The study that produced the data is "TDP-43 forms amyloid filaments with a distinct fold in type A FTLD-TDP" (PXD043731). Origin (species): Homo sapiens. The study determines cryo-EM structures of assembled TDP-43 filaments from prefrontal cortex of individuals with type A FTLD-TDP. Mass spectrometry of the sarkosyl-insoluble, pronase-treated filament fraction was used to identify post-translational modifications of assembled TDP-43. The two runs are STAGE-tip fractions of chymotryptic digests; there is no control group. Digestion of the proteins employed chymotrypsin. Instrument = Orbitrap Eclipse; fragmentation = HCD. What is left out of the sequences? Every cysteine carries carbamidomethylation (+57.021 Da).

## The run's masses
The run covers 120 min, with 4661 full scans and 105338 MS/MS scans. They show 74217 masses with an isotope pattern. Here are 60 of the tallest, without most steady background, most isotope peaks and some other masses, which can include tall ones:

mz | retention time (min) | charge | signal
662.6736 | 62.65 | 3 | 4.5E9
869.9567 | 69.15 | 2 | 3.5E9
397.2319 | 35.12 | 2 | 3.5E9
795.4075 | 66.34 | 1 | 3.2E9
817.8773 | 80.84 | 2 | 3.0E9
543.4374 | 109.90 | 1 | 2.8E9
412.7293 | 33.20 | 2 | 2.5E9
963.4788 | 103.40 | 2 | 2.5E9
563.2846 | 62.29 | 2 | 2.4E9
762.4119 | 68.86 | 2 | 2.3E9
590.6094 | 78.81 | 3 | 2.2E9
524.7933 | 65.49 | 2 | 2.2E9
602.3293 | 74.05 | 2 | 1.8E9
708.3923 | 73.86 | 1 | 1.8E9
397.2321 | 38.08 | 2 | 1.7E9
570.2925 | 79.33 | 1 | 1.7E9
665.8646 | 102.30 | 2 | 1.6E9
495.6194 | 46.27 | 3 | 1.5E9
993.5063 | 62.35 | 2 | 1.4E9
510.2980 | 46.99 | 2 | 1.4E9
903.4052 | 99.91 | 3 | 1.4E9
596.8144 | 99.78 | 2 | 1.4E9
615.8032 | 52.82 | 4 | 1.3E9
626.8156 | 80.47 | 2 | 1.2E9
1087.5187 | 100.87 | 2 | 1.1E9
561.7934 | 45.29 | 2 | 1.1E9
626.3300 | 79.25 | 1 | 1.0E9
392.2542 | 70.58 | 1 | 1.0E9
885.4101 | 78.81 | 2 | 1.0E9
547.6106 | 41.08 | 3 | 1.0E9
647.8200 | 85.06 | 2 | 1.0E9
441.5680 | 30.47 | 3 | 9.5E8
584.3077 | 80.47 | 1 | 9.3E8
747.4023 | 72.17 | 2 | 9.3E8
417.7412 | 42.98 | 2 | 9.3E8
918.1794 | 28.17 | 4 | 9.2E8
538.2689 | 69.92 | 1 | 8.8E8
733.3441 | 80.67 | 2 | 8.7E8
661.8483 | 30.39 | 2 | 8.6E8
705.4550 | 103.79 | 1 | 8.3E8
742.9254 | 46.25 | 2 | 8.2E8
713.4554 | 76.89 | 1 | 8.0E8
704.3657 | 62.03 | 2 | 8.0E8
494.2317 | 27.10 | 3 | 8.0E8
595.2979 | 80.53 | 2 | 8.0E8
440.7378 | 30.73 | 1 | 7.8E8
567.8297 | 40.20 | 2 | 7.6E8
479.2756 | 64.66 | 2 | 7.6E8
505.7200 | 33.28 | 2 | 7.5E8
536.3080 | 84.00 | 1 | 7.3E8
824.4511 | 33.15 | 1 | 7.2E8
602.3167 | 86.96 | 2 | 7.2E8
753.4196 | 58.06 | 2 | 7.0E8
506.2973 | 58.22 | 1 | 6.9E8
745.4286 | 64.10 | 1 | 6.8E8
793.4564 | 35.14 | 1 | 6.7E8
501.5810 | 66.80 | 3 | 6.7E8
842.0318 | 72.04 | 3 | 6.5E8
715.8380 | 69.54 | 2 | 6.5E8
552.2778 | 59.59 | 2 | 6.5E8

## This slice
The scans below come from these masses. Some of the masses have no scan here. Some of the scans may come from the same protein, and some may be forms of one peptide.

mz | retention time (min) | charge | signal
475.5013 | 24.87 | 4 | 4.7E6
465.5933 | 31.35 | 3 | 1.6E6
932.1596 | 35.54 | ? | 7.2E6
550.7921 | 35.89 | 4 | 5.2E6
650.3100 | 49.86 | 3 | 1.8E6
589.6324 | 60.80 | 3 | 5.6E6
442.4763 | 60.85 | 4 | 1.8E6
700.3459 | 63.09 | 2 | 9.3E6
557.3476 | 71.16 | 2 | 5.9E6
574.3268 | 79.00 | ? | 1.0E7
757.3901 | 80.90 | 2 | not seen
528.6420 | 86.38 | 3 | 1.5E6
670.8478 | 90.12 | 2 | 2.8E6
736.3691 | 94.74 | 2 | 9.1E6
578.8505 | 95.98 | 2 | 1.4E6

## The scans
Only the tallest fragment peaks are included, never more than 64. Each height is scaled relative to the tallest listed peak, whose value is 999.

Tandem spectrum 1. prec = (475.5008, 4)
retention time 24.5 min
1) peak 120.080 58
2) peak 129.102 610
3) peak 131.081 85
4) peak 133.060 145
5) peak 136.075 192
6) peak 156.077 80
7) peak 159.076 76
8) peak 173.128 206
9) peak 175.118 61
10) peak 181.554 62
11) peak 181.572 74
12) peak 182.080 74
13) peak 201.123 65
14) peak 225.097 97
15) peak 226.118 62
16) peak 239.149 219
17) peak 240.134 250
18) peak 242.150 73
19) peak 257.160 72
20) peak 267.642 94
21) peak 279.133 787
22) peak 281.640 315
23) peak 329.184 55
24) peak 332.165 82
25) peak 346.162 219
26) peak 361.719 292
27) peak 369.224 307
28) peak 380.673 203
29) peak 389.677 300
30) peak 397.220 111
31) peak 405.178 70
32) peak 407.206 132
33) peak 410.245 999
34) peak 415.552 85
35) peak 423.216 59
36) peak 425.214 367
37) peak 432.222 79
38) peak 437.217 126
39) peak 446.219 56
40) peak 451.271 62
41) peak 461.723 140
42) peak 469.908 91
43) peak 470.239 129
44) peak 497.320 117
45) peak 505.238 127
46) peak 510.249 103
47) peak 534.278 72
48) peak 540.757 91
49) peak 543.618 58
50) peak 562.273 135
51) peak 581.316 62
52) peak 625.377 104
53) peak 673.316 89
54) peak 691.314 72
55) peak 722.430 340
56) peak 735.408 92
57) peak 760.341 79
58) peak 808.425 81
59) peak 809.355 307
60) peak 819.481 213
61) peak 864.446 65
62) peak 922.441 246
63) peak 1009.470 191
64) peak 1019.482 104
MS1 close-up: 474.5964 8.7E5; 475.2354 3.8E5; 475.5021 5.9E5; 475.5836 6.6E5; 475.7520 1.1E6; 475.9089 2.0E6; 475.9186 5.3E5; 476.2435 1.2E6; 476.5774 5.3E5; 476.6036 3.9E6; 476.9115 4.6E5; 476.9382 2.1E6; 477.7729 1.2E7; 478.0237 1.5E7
Suggested sequence: ASLGDRLHDDPPQKPPR [99%]
Protein: Ankyrin repeat and sterile alpha motif domain-containing protein 1B (ANKS1B, Q7Z6G8)
Interpreted peaks: 410.245: y7++; 722.430: y6; 369.224: y3; 361.719: y6++; 819.481: y7; 497.320: y4; 625.377: y5; 540.757: b10++; 131.081: a2; 159.076: b2; 175.118: y1; 329.184: b4

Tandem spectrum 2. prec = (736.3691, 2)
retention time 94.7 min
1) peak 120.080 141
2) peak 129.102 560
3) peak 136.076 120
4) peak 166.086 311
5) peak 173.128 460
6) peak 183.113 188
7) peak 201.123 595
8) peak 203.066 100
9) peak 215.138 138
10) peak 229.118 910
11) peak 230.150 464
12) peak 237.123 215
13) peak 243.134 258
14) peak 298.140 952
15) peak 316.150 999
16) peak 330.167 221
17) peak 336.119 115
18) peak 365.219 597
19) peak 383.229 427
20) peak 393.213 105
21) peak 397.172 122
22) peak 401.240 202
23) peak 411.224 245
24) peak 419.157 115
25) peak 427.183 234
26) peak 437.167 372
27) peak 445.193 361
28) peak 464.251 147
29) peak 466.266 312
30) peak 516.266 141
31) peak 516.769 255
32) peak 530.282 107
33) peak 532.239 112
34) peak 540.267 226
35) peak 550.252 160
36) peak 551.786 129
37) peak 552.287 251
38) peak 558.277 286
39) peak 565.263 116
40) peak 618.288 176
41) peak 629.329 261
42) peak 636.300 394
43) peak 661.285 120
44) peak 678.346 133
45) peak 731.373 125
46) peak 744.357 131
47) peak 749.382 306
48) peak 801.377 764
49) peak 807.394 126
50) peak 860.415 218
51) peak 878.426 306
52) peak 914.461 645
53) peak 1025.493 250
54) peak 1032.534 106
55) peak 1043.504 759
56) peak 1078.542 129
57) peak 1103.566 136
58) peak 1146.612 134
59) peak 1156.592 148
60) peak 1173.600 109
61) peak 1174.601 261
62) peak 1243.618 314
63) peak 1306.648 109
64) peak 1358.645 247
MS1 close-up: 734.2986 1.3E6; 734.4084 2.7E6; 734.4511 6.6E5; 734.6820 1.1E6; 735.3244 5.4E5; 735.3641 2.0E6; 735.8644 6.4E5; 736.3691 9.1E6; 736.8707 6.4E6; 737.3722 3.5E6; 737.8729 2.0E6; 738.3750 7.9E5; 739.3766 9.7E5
Suggested sequence: LDSIELGDYTKAF [99%]
Protein: Ankyrin repeat and sterile alpha motif domain-containing protein 1B (ANKS1B, Q7Z6G8)
Interpreted peaks: 316.150: b3; 298.140: b3-H2O; 229.118: b2; 801.377: y7; 1043.504: y9; 914.461: y8; 365.219: y3; 201.123: a2; 230.150: internal TK; 437.167: internal GDYT; 445.193: internal DSIE; 1243.618: y11; 466.266: y4; 166.086: y1; 558.277: b5; 629.329: y5; 243.134: internal IE; 1025.493: y9-H2O; 1358.645: y12; 411.224: b4-H2O; 540.267: b5-H2O; 330.167: internal SIE; 237.123: y2; 1156.592: y10; 464.251: internal YTKA; 120.080: imm F; 215.138: internal IE-CO; 744.357: y6; 136.076: imm Y; 336.119: internal GDY; 1306.648: b12; 530.282: a5; 393.213: internal YTK; 203.066: internal DS

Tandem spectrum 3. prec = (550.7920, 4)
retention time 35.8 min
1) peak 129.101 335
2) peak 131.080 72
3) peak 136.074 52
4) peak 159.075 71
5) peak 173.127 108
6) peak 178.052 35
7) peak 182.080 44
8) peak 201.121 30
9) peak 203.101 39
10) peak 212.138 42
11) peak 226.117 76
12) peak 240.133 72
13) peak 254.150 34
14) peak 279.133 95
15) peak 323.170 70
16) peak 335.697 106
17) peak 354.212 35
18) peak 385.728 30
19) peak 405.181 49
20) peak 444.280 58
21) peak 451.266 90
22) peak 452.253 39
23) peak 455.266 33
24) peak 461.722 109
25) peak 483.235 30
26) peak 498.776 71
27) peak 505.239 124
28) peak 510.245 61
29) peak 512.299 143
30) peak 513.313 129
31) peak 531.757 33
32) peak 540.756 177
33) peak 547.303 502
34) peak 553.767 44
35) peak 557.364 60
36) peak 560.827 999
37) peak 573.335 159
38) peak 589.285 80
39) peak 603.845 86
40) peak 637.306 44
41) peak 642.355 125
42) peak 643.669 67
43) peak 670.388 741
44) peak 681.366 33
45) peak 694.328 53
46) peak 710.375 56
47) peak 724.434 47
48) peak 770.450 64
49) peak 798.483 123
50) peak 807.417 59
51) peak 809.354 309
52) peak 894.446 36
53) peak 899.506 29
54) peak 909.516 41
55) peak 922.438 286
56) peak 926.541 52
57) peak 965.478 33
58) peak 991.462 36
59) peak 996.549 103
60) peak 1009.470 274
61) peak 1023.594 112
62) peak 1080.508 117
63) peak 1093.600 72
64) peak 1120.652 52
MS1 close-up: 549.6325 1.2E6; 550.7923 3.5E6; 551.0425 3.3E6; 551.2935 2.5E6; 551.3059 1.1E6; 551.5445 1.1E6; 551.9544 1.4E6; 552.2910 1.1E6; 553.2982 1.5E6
Compared with scan 1, the neutral mass is about 301.16 Da heavier. The peaks in common include that scan's b2 and b10++. Moved by the same mass, divided by the ion's charge: scan 1's y3 to 670.388 (y6 here), y4 to 798.483 (y7 here), y5 to 926.541 (y8 here), y6 to 1023.594 (y9 here), y6++ to 512.299 (y9++ here).
Suggested sequence: ASLGDRLHDDPPQKPPRSIT [99%]
Protein: Ankyrin repeat and sterile alpha motif domain-containing protein 1B (ANKS1B, Q7Z6G8)
Interpreted peaks: 560.827: y10++; 670.388: y6; 540.756: b10++; 573.335: y5; 512.299: y9++; 798.483: y7; 1080.508: b10; 1023.594: y9; 173.127: internal SL-CO; 335.697: y6++; 451.266: internal PPQK; 589.285: b11++; 226.117: internal PQ; 131.080: a2; 159.075: b2; 323.170: internal PPQ; 643.669: y17+++; 710.375: y19+++; 1120.652: y10; 926.541: y8; 909.516: y8-NH3; 354.212: internal PQK; 254.150: b3-H2O; 965.478: b9; 531.757: b10-H2O++; 681.366: y18+++; 201.121: internal SL

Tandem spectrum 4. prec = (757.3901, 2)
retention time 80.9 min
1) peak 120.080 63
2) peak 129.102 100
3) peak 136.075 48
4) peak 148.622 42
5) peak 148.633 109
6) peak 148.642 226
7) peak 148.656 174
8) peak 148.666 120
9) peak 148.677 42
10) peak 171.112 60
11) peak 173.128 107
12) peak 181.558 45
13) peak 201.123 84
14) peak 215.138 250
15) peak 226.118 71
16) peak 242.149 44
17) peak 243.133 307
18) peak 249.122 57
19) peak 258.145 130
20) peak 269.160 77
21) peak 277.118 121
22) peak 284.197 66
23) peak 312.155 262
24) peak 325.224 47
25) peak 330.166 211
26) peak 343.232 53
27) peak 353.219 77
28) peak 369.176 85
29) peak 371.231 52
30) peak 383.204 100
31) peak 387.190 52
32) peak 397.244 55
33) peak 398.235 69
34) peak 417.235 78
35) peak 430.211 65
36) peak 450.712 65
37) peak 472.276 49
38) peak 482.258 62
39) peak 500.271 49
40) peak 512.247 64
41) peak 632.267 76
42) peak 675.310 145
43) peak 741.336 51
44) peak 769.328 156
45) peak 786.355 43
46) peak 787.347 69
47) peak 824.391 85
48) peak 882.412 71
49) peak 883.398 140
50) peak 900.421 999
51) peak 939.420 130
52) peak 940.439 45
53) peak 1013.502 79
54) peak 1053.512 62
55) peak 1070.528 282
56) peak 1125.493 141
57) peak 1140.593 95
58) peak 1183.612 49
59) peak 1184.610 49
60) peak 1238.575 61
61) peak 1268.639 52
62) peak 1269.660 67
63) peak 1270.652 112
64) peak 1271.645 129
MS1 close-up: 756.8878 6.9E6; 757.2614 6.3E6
Suggested sequence: LESIGLPQYENHL as its M+1 isotope [99%]
Protein: Ankyrin repeat and sterile alpha motif domain-containing protein 1B (ANKS1B, Q7Z6G8)
Interpreted peaks: 900.421: y7; 243.133: b2; 1070.528: y9; 312.155: b3-H2O; 215.138: a2; 330.166: b3; 769.328: internal PQYENH; 675.310: y5; 883.398: y7-NH3; 258.145: internal SIG; 1271.645: y11 M+1; 1270.652: y11; 173.128: internal SI-CO; 383.204: y3; 201.123: internal SI; 1013.502: y8; 269.160: y2; 632.267: internal PQYEN; 226.118: internal PQ; 882.412: y7-H2O; 284.197: internal IGL; 450.712: y7++; 512.247: y4; 482.258: b5-H2O; 171.112: internal IG; 387.190: internal ESIG; 371.231: internal SIGL; 1184.610: y10 M+1; 1183.612: y10; 472.276: a5; 500.271: b5; 136.075: imm Y

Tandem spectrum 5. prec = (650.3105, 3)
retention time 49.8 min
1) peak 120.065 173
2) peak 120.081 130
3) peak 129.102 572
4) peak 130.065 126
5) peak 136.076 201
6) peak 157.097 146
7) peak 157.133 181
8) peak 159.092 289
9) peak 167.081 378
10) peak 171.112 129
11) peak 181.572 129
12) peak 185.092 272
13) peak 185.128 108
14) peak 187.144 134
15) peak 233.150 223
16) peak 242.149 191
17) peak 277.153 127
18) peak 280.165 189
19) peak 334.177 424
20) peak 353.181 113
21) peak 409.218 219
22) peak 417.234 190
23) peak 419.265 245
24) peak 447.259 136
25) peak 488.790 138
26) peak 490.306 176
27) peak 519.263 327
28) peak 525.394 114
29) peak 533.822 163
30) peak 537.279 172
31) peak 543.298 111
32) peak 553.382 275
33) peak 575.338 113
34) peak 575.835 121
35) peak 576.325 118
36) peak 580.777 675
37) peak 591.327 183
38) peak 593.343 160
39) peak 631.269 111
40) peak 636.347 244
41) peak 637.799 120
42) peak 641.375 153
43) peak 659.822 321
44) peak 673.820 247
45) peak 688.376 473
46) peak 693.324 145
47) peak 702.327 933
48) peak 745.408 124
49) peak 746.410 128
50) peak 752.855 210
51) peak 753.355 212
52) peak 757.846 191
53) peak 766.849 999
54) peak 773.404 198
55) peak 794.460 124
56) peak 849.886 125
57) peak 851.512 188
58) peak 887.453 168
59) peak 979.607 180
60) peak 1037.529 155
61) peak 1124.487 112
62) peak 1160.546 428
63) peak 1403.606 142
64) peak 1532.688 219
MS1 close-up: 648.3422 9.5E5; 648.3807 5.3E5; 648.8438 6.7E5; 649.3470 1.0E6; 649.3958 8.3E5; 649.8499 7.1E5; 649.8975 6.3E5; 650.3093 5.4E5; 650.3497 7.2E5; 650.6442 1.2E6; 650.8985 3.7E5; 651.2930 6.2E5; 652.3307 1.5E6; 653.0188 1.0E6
Suggested sequence: SAIHQVHNTGDWGEPSIT [99%]
Protein: a variant or close relative of Ankyrin repeat and sterile alpha motif domain-containing protein 1B (ANKS1B, Q7Z6G8)
Interpreted peaks: 766.849: b14++; 702.327: b13++; 580.777: b11++; 1160.546: b11; 167.081: internal PS-H2O; 519.263: b5-H2O; 159.092: imm W; 185.092: internal PS; 673.820: b12++; 636.347: b6; 233.150: y2; 1532.688: b14; 409.218: b4; 773.404: b7; 757.846: b14-H2O++; 417.234: y4; 157.133: internal AI-CO; 120.065: y1; 537.279: b5; 887.453: b8; 157.097: internal PS-CO; 693.324: b13-H2O++; 849.886: b16-H2O++; 745.408: a7; 185.128: internal AI

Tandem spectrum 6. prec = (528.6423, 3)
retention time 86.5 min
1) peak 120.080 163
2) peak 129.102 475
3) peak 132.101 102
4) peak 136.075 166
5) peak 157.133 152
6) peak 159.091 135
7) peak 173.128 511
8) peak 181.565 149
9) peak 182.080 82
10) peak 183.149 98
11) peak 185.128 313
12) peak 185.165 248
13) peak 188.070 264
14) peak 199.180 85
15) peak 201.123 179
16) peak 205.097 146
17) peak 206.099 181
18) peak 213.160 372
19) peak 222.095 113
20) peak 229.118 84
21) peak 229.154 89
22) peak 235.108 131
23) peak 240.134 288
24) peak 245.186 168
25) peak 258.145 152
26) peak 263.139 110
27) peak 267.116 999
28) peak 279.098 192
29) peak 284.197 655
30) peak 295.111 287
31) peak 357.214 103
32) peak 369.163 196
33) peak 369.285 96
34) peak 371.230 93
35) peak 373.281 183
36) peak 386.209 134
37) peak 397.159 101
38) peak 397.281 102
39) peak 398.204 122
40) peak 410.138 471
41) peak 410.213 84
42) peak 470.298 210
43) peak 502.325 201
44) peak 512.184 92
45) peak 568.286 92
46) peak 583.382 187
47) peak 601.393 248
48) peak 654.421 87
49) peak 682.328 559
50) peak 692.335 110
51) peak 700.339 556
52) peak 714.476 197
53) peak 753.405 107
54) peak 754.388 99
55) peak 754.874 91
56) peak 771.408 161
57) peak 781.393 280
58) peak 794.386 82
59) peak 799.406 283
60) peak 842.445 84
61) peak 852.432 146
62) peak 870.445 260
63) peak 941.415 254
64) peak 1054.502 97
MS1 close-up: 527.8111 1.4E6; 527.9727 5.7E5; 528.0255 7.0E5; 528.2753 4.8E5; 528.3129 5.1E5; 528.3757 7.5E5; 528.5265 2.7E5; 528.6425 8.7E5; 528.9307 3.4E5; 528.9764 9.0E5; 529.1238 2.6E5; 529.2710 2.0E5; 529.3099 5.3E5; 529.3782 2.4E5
Suggested sequence: EAARTGNVALVEKLL [99%]
Protein: Ankyrin repeat and sterile alpha motif domain-containing protein 1B (ANKS1B, Q7Z6G8)
Interpreted peaks: 284.197: internal VAL; 682.328: b7-H2O; 700.339: b7; 799.406: b8; 781.393: b8-H2O; 870.445: b9; 601.393: y5; 470.298: internal LVEK; 502.325: y4; 714.476: y6; 583.382: y5-H2O; 373.281: y3; 245.186: y2; 771.408: a8; 852.432: b9-H2O; 357.214: internal VEK; 132.101: y1; 371.230: internal EKL; 568.286: b6-H2O; 842.445: a9; 410.213: b4-H2O

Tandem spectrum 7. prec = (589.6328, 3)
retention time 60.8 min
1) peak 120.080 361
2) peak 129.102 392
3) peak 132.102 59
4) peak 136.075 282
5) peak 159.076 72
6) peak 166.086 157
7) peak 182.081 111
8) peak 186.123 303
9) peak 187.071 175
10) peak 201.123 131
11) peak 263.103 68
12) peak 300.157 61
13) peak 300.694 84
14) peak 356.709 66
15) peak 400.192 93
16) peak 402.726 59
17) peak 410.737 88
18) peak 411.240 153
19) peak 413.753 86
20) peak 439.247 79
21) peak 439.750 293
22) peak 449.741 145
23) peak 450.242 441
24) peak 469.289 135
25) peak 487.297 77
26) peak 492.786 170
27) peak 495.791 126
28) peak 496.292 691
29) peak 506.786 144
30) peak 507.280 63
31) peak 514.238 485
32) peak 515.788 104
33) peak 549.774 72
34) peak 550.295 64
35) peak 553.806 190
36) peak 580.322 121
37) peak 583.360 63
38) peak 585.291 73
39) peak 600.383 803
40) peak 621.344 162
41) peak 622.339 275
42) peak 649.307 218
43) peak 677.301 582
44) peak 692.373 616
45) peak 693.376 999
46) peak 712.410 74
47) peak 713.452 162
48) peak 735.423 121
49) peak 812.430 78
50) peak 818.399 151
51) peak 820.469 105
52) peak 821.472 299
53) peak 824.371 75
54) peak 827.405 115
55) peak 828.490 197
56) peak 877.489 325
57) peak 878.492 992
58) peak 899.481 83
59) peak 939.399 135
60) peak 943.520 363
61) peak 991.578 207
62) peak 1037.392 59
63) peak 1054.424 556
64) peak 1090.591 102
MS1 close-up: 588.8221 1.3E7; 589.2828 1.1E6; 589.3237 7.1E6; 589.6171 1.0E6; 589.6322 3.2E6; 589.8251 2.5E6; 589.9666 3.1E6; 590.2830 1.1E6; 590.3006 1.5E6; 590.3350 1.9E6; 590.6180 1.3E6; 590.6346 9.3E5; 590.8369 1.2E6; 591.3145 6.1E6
Suggested sequence: RNENYFDDIPRSKL [99%]
Protein: Ankyrin repeat and sterile alpha motif domain-containing protein 1B (ANKS1B, Q7Z6G8)
Interpreted peaks: 600.383: y5; 677.301: b5; 1054.424: b8; 514.238: b4; 943.520: y8; 120.080: imm F; 136.075: imm Y; 649.307: a5; 828.490: y7; 818.399: b13++; 469.289: internal PRSK; 939.399: b7; 1090.591: y9; 400.192: b3; 300.694: y5++; 824.371: b6; 583.360: y5-NH3; 132.102: y1; 1037.392: b8-NH3

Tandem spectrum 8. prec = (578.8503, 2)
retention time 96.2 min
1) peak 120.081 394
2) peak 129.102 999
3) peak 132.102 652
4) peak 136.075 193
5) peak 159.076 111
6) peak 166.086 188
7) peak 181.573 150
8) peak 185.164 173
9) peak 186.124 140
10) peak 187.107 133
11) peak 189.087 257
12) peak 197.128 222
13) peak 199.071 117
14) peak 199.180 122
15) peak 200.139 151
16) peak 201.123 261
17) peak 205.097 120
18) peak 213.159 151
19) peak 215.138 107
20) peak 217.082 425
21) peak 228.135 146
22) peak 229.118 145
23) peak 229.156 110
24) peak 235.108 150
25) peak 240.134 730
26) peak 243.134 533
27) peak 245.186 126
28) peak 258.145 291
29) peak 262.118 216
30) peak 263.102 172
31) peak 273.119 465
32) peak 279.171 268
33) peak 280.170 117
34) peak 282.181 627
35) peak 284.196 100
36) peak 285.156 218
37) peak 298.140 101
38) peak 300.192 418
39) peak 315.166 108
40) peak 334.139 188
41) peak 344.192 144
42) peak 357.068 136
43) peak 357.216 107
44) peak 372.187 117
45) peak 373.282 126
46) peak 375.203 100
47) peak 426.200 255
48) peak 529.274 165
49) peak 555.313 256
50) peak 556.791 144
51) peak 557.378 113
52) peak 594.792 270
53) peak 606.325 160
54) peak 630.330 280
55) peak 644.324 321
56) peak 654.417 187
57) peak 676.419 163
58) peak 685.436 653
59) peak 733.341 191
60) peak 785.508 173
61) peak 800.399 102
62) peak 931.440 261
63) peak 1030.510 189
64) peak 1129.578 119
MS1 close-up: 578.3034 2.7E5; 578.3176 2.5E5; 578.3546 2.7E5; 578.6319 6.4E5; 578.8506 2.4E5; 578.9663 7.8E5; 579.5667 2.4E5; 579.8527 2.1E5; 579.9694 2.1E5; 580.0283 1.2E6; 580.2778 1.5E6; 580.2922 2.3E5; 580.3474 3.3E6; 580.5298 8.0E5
Compared with scan 6, this peptide measures about 427.22 Da lighter. Recurring here: that scan's y1, y2 and y3. Shifted by that mass: that scan's b7 to 273.119 (b3 here), b8 to 372.187 (b4 here).
Suggested sequence: TGNVALVEKLL [90%]
Protein: Ankyrin repeat and sterile alpha motif domain-containing protein 1B (ANKS1B, Q7Z6G8)
Interpreted peaks: 132.102: y1; 273.119: b3; 426.200: b5-NH3; 785.508: y7; 344.192: a4; 245.186: y2; 373.282: y3; 372.187: b4; 159.076: b2

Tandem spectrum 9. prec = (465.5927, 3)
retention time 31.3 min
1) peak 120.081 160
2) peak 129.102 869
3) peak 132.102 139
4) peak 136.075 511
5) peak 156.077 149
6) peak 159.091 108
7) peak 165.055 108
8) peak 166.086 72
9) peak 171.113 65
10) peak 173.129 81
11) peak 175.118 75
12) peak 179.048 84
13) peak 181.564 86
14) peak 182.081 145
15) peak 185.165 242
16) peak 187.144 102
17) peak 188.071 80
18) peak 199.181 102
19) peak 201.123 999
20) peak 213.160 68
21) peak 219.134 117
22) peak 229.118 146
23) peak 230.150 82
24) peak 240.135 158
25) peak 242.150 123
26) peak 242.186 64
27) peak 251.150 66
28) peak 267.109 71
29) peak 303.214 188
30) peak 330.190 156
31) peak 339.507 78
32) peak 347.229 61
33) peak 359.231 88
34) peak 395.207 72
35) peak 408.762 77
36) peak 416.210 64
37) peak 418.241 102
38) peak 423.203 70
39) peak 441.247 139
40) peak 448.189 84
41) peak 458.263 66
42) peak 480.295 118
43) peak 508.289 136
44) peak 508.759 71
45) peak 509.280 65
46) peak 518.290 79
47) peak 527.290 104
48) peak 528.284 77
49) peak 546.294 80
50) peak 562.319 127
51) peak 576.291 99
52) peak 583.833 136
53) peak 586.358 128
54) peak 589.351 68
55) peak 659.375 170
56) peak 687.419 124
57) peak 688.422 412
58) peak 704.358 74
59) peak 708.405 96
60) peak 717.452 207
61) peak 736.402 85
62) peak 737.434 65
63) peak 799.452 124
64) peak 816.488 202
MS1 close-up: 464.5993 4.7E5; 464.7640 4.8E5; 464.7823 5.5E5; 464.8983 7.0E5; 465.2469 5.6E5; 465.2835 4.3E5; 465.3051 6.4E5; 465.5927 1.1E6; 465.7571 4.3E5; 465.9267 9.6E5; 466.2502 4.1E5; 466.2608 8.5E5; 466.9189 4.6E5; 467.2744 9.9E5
Suggested sequence: DILKEHPSQKSL [99%]
Protein: Ankyrin repeat and sterile alpha motif domain-containing protein 1B (ANKS1B, Q7Z6G8)
Interpreted peaks: 201.123: a2; 659.375: y6; 330.190: y6++; 229.118: b2; 132.102: y1; 441.247: internal PSQK; 583.833: y10++; 508.289: internal LKEH; 562.319: y5; 219.134: y2; 527.290: y9++; 708.405: a6; 736.402: b6; 518.290: y9-H2O++; 395.207: internal KEH; 458.263: y4-NH3; 347.229: y3

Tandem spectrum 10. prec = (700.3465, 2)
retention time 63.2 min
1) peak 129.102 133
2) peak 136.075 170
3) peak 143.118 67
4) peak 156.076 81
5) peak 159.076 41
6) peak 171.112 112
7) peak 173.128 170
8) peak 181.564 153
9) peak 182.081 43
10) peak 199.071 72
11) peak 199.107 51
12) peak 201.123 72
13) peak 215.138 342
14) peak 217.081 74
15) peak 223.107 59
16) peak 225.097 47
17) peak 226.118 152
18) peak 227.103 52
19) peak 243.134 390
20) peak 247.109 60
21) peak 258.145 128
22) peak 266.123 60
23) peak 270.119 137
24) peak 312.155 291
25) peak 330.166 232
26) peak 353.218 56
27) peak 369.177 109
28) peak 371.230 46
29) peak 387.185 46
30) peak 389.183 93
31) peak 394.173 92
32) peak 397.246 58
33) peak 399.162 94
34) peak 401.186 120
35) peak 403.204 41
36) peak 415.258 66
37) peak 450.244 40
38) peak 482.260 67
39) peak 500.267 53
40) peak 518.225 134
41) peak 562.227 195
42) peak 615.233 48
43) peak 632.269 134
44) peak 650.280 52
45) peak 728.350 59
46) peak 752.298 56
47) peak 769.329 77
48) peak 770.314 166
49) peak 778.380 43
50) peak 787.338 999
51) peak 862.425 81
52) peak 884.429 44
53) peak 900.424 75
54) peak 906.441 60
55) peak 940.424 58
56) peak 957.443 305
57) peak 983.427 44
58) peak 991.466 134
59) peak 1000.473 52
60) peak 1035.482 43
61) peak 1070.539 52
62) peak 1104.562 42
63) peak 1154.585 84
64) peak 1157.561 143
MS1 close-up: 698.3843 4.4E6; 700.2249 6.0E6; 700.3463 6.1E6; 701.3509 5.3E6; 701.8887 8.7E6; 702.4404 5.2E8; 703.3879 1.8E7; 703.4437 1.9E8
Suggested sequence: LESIGLPQYENH [99%]
Protein: Ankyrin repeat and sterile alpha motif domain-containing protein 1B (ANKS1B, Q7Z6G8)
Interpreted peaks: 787.338: y6; 243.134: b2; 215.138: a2; 957.443: y8; 312.155: b3-H2O; 330.166: b3; 562.227: y4; 173.128: internal SI-CO; 136.075: imm Y; 770.314: y6-NH3; 226.118: internal PQ; 1157.561: y10; 270.119: y2; 518.225: internal PQYE; 632.269: internal PQYEN; 258.145: internal SIG; 171.112: internal IG; 399.162: y3; 389.183: internal PQY; 394.173: y6++; 156.076: y1; 769.329: y6-H2O; 900.424: y7; 217.081: internal ES; 201.123: internal SI; 199.071: internal ES-H2O; 143.118: internal IG-CO; 482.260: b5-H2O; 940.424: y8-NH3; 500.267: b5; 1070.539: y9; 371.230: internal SIGL; 387.185: internal ESIG

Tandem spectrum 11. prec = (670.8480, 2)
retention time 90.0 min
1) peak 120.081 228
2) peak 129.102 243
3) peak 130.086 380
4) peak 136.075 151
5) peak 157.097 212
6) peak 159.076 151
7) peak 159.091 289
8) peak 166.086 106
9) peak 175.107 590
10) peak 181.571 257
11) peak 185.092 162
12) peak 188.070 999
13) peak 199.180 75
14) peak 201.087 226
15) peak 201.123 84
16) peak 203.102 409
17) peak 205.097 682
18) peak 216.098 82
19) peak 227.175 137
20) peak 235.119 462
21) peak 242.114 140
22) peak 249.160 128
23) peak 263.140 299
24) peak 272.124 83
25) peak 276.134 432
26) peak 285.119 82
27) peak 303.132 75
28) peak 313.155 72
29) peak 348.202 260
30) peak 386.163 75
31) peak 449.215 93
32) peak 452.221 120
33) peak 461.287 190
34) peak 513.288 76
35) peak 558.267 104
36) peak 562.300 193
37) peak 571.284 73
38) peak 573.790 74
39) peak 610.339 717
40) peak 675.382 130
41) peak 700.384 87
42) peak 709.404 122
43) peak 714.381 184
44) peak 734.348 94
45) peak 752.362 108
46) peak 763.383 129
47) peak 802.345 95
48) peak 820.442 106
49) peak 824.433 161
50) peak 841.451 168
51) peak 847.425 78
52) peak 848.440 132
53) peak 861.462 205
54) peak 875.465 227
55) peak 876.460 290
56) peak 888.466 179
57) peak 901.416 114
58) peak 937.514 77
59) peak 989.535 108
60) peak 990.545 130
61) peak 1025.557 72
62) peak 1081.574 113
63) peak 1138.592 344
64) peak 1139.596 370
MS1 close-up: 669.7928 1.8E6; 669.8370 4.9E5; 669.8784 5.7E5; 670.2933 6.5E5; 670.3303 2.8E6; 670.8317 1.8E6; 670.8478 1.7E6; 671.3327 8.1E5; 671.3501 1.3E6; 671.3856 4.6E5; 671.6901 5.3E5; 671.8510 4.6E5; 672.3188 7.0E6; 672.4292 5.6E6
Suggested sequence: TTGGSLDVPHIIM [99%]
Protein: Ankyrin repeat and sterile alpha motif domain-containing protein 1B (ANKS1B, Q7Z6G8)
Interpreted peaks: 610.339: y5; 175.107: a2; 203.102: b2; 1139.596: y11 M+1; 1138.592: y11; 263.140: y2; 348.202: internal PHI; 461.287: internal PHII; 185.092: b2-H2O; 824.433: y7; 242.114: b3-H2O; 709.404: y6; 1081.574: y10; 449.215: internal DVPH; 216.098: internal TGG; 937.514: y8; 513.288: y4; 386.163: b5-H2O; 303.132: internal TGGS

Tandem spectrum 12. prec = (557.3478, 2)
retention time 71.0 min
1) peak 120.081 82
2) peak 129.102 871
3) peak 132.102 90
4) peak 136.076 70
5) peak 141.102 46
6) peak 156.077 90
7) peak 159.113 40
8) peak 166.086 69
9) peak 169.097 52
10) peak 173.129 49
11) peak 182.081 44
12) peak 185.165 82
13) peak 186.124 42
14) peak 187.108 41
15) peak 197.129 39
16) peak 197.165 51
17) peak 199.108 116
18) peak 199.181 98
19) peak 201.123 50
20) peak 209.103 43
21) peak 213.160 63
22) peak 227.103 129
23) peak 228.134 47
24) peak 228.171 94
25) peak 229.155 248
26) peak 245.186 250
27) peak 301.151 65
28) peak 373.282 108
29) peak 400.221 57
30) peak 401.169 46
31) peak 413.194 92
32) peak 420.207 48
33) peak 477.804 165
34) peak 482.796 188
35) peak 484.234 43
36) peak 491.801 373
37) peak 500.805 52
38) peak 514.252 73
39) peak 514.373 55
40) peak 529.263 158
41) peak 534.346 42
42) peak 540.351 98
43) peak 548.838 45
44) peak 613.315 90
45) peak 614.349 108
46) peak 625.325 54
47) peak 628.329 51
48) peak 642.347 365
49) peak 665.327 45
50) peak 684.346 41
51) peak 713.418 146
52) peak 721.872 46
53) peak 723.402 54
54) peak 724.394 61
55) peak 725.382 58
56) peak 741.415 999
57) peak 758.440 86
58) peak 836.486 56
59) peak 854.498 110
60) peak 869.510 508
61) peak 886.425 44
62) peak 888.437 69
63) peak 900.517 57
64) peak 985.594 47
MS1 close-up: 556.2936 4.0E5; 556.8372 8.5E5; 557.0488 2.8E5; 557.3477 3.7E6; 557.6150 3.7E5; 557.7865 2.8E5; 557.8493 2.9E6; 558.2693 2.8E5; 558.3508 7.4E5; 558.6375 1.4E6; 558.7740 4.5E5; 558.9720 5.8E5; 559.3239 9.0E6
Suggested sequence: KGDVEIVKIL [99%]
Protein: Ankyrin repeat and sterile alpha motif domain-containing protein 1B (ANKS1B, Q7Z6G8)
Interpreted peaks: 741.415: b7; 869.510: b8; 491.801: b9++; 642.347: b6; 245.186: y2; 482.796: b9-H2O++; 529.263: b5; 713.418: a7; 373.282: y3; 614.349: a6; 228.171: internal VK; 132.102: y1; 185.165: internal IV-CO; 301.151: b3; 213.160: internal IV; 724.394: b7-NH3; 400.221: b4; 625.325: b6-NH3; 723.402: b7-H2O; 169.097: b2-NH3; 985.594: y9; 401.169: internal GDVE; 548.838: p-NH3++; 186.124: b2

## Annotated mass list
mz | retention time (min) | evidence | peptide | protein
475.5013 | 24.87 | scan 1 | ASLGDRLHDDPPQKPPR | ANKS1B
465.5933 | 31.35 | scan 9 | DILKEHPSQKSL | ANKS1B
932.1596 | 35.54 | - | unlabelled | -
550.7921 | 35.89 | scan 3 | ASLGDRLHDDPPQKPPRSIT | ANKS1B
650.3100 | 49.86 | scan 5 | SAIHQVHNTGDWGEPSIT | a variant or close relative of ANKS1B
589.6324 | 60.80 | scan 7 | RNENYFDDIPRSKL | ANKS1B
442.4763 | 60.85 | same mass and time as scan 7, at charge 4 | RNENYFDDIPRSKL | ANKS1B
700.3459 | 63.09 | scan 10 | LESIGLPQYENH | ANKS1B
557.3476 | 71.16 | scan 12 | KGDVEIVKIL | ANKS1B
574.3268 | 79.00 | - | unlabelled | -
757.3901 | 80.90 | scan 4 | LESIGLPQYENHL as its M+1 isotope | ANKS1B
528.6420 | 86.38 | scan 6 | EAARTGNVALVEKLL | ANKS1B
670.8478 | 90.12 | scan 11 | TTGGSLDVPHIIM | ANKS1B
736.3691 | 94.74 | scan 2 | LDSIELGDYTKAF | ANKS1B
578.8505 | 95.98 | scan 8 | TGNVALVEKLL | ANKS1B

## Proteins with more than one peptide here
- Scans 1, 2, 3, 4, 5, 6, 7, 8, 9, 10, 11 and 12: 12 peptides of Ankyrin repeat and sterile alpha motif domain-containing protein 1B (ANKS1B, Q7Z6G8) or of its close relatives.